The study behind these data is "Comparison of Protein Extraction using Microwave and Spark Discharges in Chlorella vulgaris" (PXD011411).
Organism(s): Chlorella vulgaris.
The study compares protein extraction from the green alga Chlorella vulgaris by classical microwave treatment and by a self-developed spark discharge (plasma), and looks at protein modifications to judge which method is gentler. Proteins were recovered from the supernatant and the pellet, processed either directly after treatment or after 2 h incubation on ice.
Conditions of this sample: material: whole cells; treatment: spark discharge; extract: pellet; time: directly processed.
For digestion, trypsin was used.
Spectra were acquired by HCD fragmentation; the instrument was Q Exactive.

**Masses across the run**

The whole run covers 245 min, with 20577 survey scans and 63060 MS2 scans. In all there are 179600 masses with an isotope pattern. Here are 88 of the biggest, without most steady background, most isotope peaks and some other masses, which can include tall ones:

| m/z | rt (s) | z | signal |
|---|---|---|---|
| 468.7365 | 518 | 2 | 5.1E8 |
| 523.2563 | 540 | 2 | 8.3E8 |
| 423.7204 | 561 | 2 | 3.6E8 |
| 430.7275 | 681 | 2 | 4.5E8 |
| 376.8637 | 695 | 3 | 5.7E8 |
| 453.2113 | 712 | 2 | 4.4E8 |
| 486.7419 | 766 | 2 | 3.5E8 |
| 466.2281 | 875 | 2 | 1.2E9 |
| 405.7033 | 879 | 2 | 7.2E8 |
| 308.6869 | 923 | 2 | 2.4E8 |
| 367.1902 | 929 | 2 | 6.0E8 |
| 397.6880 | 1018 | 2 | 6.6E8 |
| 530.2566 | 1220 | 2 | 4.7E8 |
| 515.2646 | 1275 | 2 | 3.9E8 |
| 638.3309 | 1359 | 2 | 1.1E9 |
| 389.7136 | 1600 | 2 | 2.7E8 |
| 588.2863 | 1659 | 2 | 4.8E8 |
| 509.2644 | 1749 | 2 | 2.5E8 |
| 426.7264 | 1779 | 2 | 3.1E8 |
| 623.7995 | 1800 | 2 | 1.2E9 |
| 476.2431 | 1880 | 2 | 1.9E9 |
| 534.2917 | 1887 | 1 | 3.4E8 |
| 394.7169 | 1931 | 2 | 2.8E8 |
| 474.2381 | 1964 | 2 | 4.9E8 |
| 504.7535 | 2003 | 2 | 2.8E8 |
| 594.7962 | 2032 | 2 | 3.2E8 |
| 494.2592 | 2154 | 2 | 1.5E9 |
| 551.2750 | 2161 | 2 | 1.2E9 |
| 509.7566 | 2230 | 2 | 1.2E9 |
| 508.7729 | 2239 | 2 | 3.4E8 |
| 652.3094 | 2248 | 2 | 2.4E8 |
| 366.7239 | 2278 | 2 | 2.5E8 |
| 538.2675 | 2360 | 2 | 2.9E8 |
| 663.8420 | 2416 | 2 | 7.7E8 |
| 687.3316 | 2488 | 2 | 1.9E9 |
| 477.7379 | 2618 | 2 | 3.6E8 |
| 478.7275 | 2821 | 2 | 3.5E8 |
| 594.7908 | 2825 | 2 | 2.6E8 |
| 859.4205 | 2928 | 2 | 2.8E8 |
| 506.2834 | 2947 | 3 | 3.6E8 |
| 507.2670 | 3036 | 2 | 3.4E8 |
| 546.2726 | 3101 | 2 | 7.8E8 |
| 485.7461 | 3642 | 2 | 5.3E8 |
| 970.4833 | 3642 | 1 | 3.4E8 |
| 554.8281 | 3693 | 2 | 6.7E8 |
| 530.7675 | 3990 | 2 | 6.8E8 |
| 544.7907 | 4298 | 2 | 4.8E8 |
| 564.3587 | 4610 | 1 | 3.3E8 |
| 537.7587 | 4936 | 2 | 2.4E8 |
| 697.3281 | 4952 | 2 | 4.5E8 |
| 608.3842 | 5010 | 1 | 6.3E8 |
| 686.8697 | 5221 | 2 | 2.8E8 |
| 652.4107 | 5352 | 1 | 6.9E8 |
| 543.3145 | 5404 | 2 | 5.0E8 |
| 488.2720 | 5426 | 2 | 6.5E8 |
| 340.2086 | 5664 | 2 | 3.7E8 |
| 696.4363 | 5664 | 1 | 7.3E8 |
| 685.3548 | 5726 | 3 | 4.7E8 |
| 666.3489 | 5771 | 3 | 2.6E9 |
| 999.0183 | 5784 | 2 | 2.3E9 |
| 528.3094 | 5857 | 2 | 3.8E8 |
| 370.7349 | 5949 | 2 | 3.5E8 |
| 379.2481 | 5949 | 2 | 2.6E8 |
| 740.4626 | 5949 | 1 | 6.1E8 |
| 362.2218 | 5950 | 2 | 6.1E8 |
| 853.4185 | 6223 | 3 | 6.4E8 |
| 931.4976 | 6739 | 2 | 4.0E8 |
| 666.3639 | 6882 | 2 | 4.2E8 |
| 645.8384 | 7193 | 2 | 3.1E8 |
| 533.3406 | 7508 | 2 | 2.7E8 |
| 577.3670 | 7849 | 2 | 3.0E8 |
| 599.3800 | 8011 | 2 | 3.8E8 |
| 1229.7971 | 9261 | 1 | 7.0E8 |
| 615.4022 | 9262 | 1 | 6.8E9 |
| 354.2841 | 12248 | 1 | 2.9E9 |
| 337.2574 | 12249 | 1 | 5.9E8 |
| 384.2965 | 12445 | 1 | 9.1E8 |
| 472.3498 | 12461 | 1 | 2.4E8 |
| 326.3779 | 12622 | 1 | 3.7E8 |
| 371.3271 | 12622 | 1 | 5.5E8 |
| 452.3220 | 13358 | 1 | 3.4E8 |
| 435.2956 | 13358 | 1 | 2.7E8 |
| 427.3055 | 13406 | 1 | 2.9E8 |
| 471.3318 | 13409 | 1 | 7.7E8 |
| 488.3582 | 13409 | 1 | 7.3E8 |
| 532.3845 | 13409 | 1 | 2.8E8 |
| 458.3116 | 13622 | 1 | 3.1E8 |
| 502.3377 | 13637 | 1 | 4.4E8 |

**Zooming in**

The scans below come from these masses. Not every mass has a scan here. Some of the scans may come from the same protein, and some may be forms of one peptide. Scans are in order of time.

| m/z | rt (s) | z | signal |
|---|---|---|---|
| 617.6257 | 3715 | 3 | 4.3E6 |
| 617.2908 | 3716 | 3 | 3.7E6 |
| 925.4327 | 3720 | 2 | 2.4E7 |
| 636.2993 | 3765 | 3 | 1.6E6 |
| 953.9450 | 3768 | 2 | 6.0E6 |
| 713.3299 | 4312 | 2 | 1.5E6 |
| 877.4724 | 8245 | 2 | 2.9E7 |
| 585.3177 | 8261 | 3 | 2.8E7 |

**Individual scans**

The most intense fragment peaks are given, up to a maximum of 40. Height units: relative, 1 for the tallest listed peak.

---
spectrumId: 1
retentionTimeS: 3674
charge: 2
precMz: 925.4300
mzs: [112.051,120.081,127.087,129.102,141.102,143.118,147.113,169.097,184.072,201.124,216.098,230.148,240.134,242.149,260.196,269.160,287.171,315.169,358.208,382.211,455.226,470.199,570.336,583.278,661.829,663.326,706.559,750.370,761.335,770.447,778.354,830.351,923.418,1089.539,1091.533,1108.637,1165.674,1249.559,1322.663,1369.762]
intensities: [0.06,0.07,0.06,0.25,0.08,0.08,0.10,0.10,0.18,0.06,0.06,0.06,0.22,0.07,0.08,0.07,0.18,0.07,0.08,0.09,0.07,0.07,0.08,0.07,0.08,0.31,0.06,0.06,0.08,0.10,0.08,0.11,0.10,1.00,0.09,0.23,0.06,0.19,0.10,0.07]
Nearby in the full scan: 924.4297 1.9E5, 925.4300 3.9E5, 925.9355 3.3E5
Candidates:
1. GSGIANTC[Carbamidomethyl]PTLDGGSSDIK (prob. 0.90)
Source protein: 33kDa oxygen evolving protein of photosystem II (D9Q98_002581, A0A9D4TTL9)
Fragment annotation: y1-18 129.102; y1 147.113; b3-18 184.072; internal-NT 216.098; internal-GIA 242.149; y2 260.196; a4 287.171; b4 315.169; b7-18 583.278; y7 663.326; b8 761.335; y8 778.354; y11 1089.539; y12 1249.559

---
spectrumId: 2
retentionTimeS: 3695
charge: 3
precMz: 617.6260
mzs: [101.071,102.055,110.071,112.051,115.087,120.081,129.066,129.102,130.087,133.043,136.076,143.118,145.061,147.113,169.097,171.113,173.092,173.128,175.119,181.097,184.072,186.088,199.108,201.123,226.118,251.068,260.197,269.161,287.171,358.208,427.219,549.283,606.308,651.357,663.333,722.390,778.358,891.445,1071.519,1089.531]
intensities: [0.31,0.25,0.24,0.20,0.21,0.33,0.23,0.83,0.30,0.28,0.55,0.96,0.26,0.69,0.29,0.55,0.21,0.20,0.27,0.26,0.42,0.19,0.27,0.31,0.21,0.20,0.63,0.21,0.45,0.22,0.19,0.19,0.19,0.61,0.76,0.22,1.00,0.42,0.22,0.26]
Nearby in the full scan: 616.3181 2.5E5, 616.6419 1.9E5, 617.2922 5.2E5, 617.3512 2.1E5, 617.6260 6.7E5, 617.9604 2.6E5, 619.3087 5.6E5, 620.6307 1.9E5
Candidates:
1. GSGIANTC[Carbamidomethyl]PTLDGGSSDIK isolated at M+1 (prob. 0.99)
Source protein: 33kDa oxygen evolving protein of photosystem II (D9Q98_002581, A0A9D4TTL9)
Fragment annotation: y1-18 129.102; y1-17 130.087; immonium C(cam) 133.043; b2 145.061; y1 147.113; b3-18 184.072; y2 260.197; internal-PTLD 427.219; y5 549.283; y6 606.308; y7 663.333; y8 778.358; y9 891.445; y11-18 1071.519; y11 1089.531

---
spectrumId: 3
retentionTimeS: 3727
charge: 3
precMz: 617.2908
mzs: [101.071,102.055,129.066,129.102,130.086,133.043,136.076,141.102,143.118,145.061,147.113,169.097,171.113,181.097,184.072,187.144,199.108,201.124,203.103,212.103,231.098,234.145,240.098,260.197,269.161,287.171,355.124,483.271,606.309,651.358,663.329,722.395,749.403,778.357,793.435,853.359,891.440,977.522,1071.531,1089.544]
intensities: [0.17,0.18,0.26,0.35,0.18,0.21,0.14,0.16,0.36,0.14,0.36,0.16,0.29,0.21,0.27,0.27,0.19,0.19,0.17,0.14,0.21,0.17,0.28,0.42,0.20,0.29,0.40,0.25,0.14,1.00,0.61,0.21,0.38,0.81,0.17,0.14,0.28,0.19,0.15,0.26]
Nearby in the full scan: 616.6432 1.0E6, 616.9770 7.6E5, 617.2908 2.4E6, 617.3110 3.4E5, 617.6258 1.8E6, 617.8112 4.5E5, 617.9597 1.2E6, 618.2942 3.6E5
The same neutral mass as scan 1, at another charge. Shared peaks include scan 1's y1, y2, y7, y8 and y11.
Candidates:
1. GSGIANTC[Carbamidomethyl]PTLDGGSSDIK (prob. 0.90)
Source protein: 33kDa oxygen evolving protein of photosystem II (D9Q98_002581, A0A9D4TTL9)
Fragment annotation: y1-18 129.102; y1-17 130.086; immonium C(cam) 133.043; b2 145.061; y1 147.113; b3-18 184.072; y2 260.197; y6 606.309; y7 663.329; y8 778.357; y9 891.440; y11-18 1071.531; y11 1089.544

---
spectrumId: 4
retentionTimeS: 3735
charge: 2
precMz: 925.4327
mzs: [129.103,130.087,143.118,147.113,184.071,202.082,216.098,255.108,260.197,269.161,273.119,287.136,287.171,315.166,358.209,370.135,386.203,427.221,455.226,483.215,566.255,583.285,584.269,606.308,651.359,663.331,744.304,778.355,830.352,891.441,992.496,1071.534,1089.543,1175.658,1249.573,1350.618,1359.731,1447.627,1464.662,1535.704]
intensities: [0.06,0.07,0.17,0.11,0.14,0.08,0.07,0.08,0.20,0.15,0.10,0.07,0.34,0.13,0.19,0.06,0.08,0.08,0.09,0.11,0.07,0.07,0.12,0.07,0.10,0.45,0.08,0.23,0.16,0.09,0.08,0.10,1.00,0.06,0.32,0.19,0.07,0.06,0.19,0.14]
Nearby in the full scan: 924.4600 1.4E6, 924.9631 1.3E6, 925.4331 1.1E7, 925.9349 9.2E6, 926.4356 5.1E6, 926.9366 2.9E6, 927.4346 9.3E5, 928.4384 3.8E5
The same neutral mass as scan 3, in a different charge state and at about the same time. Shared peaks include that scan's y1, y2, y6, y7, y8, y9 and y11.
Candidates:
1. GSGIANTC[Carbamidomethyl]PTLDGGSSDIK (prob. 0.99)
Source protein: 33kDa oxygen evolving protein of photosystem II (D9Q98_002581, A0A9D4TTL9)
Fragment annotation: y1-18 129.103; y1-17 130.087; y1 147.113; b3-18 184.071; b3 202.082; internal-NT 216.098; y2 260.197; internal-ANT 287.136; a4 287.171; b4 315.166; a5 358.209; b5 386.203; internal-PTLD 427.221; b6-17 483.215; b7-18 583.285; b7-17 584.269; y6 606.308; y7 663.331; b8-17 744.304; y8 778.355; y9 891.441; y10 992.496; y11-18 1071.534; y11 1089.543; y12 1249.573; y13 1350.618; y14-17 1447.627; y14 1464.662; y15 1535.704

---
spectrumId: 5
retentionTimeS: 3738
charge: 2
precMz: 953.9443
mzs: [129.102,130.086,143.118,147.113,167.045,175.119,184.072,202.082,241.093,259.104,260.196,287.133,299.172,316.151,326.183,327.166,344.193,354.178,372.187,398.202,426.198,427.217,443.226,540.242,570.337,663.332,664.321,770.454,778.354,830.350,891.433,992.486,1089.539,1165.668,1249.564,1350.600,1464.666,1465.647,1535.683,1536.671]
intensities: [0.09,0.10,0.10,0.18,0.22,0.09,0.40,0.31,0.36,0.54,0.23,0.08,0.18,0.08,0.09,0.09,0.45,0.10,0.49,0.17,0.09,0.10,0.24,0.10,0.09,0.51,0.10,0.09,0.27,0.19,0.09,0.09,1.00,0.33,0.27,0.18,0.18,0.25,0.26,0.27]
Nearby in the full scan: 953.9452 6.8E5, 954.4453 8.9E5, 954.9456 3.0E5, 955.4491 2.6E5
Against scan 4, the neutral mass is about 57.02 Da heavier. Recurring here: scan 4's y8, y9, y10, y11, y12, y13, y14 and y15. Moved by the same mass: scan 4's b3 to 259.104, b4 to 372.187, b5 to 443.226.
Candidates:
1. [Carbamidomethyl]-GSGIANTC[Carbamidomethyl]PTLDGGSSDIK (prob. 0.60)
2. something else (prob. 0.40)
Source protein: 33kDa oxygen evolving protein of photosystem II (D9Q98_002581, A0A9D4TTL9), if the peptide is right
Fragment annotation: y1-18 129.102; y1-17 130.086; y1 147.113; b2-18 184.072; b2 202.082; b3-18 241.093; b3 259.104; y2 260.196; internal-ANT 287.133; internal-IAN 299.172; internal-SDI 316.151; a4 344.193; b4-18 354.178; b4 372.187; internal-PTLD 427.217; b5 443.226; b6-17 540.242; y7 663.332; y8 778.354; y9 891.433; y10 992.486; y11 1089.539; y12 1249.564; y13 1350.600; y14 1464.666; y15 1535.683

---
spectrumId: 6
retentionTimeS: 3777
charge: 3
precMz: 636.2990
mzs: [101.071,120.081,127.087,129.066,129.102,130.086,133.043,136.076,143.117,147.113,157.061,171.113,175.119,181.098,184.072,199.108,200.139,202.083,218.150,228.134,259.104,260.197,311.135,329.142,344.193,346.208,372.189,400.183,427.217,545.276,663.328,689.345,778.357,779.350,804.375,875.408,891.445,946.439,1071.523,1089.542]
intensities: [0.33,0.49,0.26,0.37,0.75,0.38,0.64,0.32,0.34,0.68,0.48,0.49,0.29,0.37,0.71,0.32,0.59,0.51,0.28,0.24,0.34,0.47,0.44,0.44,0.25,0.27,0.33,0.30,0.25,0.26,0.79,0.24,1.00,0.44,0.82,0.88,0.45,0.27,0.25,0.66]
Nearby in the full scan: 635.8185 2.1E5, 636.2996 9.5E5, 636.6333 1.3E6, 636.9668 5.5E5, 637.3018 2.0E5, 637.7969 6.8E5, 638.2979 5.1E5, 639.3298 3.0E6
Against scan 4, this peptide measures about 57.02 Da heavier. Recurring here: scan 4's y1, y2, y7, y8, y9 and y11. Moved by the same mass: that scan's b3 to 259.104, b4 to 372.189.
Candidates:
1. [Carbamidomethyl]-GSGIANTC[Carbamidomethyl]PTLDGGSSDIK (prob. 0.70)
2. something else (prob. 0.30)
Source protein: 33kDa oxygen evolving protein of photosystem II (D9Q98_002581, A0A9D4TTL9), if the peptide is right
Fragment annotation: y1-18 129.102; y1-17 130.086; immonium C(cam) 133.043; y1 147.113; b2-18 184.072; b2 202.083; b3 259.104; y2 260.197; a4 344.193; b4 372.189; internal-PTLD 427.217; y11^2 545.276; y7 663.328; y8 778.357; y9 891.445; y11-18 1071.523; y11 1089.542

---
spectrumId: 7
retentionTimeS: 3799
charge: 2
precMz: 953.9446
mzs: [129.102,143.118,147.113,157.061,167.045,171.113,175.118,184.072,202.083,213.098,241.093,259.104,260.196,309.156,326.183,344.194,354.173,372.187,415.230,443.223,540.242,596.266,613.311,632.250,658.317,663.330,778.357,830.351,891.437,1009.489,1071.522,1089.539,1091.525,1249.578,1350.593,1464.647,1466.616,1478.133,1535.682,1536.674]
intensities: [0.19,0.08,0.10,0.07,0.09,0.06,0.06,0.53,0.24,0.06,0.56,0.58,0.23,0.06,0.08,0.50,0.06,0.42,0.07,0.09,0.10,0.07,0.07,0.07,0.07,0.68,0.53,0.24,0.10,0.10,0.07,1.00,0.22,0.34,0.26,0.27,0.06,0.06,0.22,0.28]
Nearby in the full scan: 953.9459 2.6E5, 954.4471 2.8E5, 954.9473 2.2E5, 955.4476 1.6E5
Relative to scan 4, the neutral mass is about 57.02 Da heavier. The peaks in common include that scan's y2, y7, y8, y9, y11, y12, y14 and y15. Shifted by that mass: scan 4's b3 to 259.104, b4 to 372.187, b5 to 443.223.
Candidates:
1. [Carbamidomethyl]-GSGIANTC[Carbamidomethyl]PTLDGGSSDIK (prob. 0.70)
2. something else (prob. 0.30)
Source protein: 33kDa oxygen evolving protein of photosystem II (D9Q98_002581, A0A9D4TTL9), if the peptide is right
Fragment annotation: y1-18 129.102; internal-GI-28 143.118; y1 147.113; internal-GI 171.113; b2-18 184.072; b2 202.083; b3-18 241.093; b3 259.104; y2 260.196; a4 344.194; b4-18 354.173; b4 372.187; a5 415.230; b5 443.223; b6-17 540.242; b7 658.317; y7 663.330; y8 778.357; y9 891.437; y11-18 1071.522; y11 1089.539; y12 1249.578; y14 1464.647; y15 1535.682; y15 iso1 1536.674

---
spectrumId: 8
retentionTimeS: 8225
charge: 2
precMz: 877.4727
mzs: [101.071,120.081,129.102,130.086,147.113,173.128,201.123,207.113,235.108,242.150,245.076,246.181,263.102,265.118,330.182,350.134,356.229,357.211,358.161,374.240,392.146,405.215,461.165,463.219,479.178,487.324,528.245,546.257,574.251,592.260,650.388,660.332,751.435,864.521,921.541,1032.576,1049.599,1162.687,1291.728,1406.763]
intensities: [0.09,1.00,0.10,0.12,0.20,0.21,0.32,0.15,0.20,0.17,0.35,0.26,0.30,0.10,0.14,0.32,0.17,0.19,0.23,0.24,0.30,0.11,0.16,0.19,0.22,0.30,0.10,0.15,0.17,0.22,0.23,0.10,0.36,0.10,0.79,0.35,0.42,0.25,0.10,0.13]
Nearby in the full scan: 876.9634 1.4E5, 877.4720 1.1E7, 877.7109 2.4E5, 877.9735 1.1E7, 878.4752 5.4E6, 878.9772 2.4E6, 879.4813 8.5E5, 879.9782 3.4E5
Candidates:
1. LSFDELQGLTYLQVK (prob. 0.99)
Source protein: 33kDa oxygen evolving protein of photosystem II (D9Q98_002581, A0A9D4TTL9)
Fragment annotation: immonium Q 101.071; immonium F 120.081; y1-18 129.102; y1-17 130.086; y1 147.113; a2 173.128; b2 201.123; internal-SF-28 207.113; internal-SF 235.108; internal-LQ 242.150; internal-DE 245.076; y2 246.181; internal-FD 263.102; internal-TY 265.118; b3-18 330.182; internal-SFD 350.134; y3-18 356.229; y3-17 357.211; internal-DEL 358.161; y3 374.240; internal-FDE 392.146; internal-YLQ 405.215; b4 463.219; internal-SFDE 479.178; y4 487.324; b5-18 574.251; b5 592.260; y5 650.388; y6 751.435; y7 864.521; y8 921.541; y9-17 1032.576; y9 1049.599; y10 1162.687; y11 1291.728; y12 1406.763

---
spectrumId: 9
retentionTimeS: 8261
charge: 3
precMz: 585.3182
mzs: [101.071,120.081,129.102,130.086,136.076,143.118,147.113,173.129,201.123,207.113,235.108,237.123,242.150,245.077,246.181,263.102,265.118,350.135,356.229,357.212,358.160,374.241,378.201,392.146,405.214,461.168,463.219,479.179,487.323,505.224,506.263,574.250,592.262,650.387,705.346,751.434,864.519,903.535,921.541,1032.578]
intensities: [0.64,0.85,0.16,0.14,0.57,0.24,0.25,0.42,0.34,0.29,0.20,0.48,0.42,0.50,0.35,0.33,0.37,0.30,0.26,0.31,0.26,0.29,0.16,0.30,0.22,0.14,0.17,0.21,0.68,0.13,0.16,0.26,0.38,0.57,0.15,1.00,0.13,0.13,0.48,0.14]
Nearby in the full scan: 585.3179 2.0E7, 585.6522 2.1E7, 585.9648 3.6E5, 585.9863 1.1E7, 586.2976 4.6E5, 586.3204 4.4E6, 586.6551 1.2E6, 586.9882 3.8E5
The same neutral mass as scan 8, at another charge. Recurring here: that scan's y1, y2, y3, y4, y5, y6, y7 and y8.
Candidates:
1. LSFDELQGLTYLQVK (prob. 0.99)
Source protein: 33kDa oxygen evolving protein of photosystem II (D9Q98_002581, A0A9D4TTL9)
Fragment annotation: immonium Q 101.071; immonium F 120.081; y1-18 129.102; y1-17 130.086; immonium Y 136.076; y1 147.113; a2 173.129; b2 201.123; internal-SF-28 207.113; internal-SF 235.108; internal-TY-28 237.123; internal-LQ 242.150; internal-DE 245.077; y2 246.181; internal-FD 263.102; internal-TY 265.118; internal-SFD 350.135; y3-18 356.229; y3-17 357.212; internal-DEL 358.160; y3 374.241; internal-LTY 378.201; internal-FDE 392.146; internal-YLQ 405.214; b4 463.219; internal-SFDE 479.179; y4 487.323; internal-TYLQ 506.263; b5-18 574.250; b5 592.262; y5 650.387; b6 705.346; y6 751.434; y7 864.519; y8-18 903.535; y8 921.541; y9-17 1032.578

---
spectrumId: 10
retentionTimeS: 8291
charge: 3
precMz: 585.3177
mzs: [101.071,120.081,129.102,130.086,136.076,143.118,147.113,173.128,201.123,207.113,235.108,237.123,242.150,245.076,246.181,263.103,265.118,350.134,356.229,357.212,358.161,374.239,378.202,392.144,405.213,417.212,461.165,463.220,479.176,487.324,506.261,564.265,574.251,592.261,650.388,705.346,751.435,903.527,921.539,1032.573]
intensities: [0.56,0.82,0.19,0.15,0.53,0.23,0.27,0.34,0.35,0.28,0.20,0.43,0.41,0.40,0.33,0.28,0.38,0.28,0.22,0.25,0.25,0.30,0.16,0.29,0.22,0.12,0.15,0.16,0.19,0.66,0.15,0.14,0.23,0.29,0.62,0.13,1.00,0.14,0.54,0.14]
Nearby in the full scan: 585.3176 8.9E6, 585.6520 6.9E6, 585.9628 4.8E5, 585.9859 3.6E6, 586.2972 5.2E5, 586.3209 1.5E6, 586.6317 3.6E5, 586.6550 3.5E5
The same neutral mass as scan 8, in a different charge state. Shared peaks include scan 8's b5, y1, y2, y3, y4, y5, y6 and y8.
Candidates:
1. LSFDELQGLTYLQVK (prob. 0.99)
Source protein: 33kDa oxygen evolving protein of photosystem II (D9Q98_002581, A0A9D4TTL9)
Fragment annotation: immonium Q 101.071; immonium F 120.081; y1-18 129.102; y1-17 130.086; immonium Y 136.076; y1 147.113; a2 173.128; b2 201.123; internal-SF-28 207.113; internal-SF 235.108; internal-TY-28 237.123; internal-LQ 242.150; internal-DE 245.076; y2 246.181; internal-FD 263.103; internal-TY 265.118; internal-SFD 350.134; y3-18 356.229; y3-17 357.212; internal-DEL 358.161; y3 374.239; internal-LTY 378.202; internal-FDE 392.144; internal-YLQ 405.213; b4 463.220; internal-SFDE 479.176; y4 487.324; internal-TYLQ 506.261; a5 564.265; b5-18 574.251; b5 592.261; y5 650.388; b6 705.346; y6 751.435; y8-18 903.527; y8 921.539; y9-17 1032.573

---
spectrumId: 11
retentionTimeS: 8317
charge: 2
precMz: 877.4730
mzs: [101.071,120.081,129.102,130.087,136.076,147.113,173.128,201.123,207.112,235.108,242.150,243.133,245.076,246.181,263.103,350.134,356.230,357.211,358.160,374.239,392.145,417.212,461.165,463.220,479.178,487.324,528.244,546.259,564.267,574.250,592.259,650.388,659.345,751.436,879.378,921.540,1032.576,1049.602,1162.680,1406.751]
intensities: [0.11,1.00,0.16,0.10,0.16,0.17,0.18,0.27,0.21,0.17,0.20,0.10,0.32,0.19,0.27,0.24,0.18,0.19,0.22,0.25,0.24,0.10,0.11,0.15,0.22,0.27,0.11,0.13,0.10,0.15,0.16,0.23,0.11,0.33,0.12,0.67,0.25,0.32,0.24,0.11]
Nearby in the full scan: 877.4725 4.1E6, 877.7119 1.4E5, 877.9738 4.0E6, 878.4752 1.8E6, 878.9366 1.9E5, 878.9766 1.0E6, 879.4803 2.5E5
Same neutral mass as scan 10, in a different charge state and at about the same time. Shared peaks include scan 10's b5, y1, y2, y3, y4, y5, y6 and y8.
Candidates:
1. LSFDELQGLTYLQVK (prob. 0.99)
Source protein: 33kDa oxygen evolving protein of photosystem II (D9Q98_002581, A0A9D4TTL9)
Fragment annotation: immonium Q 101.071; immonium F 120.081; y1-18 129.102; y1-17 130.087; immonium Y 136.076; y1 147.113; a2 173.128; b2 201.123; internal-SF-28 207.112; internal-SF 235.108; internal-LQ 242.150; internal-EL 243.133; internal-DE 245.076; y2 246.181; internal-FD 263.103; internal-SFD 350.134; y3-18 356.230; y3-17 357.211; internal-DEL 358.160; y3 374.239; internal-FDE 392.145; b4 463.220; internal-SFDE 479.178; y4 487.324; a5 564.267; b5-18 574.250; b5 592.259; y5 650.388; y6 751.436; y8 921.540; y9-17 1032.576; y9 1049.602; y10 1162.680; y12 1406.751

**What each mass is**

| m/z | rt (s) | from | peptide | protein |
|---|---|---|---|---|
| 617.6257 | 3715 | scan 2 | GSGIANTC[Carbamidomethyl]PTLDGGSSDIK isolated at M+1 | 33kDa oxygen evolving protein of photosystem II (A0A9D4TTL9) |
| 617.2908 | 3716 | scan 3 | GSGIANTC[Carbamidomethyl]PTLDGGSSDIK | 33kDa oxygen evolving protein of photosystem II (A0A9D4TTL9) |
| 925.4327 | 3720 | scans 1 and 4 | GSGIANTC[Carbamidomethyl]PTLDGGSSDIK | 33kDa oxygen evolving protein of photosystem II (A0A9D4TTL9) |
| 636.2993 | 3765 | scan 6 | [Carbamidomethyl]-GSGIANTC[Carbamidomethyl]PTLDGGSSDIK (uncertain) | 33kDa oxygen evolving protein of photosystem II (A0A9D4TTL9), if the peptide is right |
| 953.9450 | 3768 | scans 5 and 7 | [Carbamidomethyl]-GSGIANTC[Carbamidomethyl]PTLDGGSSDIK (uncertain) | 33kDa oxygen evolving protein of photosystem II (A0A9D4TTL9), if the peptide is right |
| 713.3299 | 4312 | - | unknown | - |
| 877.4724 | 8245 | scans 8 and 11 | LSFDELQGLTYLQVK | 33kDa oxygen evolving protein of photosystem II (A0A9D4TTL9) |
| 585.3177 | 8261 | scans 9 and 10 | LSFDELQGLTYLQVK | 33kDa oxygen evolving protein of photosystem II (A0A9D4TTL9) |

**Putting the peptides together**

- Scans 1, 2, 3, 4, 8, 9, 10 and 11: 2 peptides of 33kDa oxygen evolving protein of photosystem II (D9Q98_002581, A0A9D4TTL9). These scans cover residues 58-91 of its 297 residues. Scans 5, 6 and 7 may belong here too.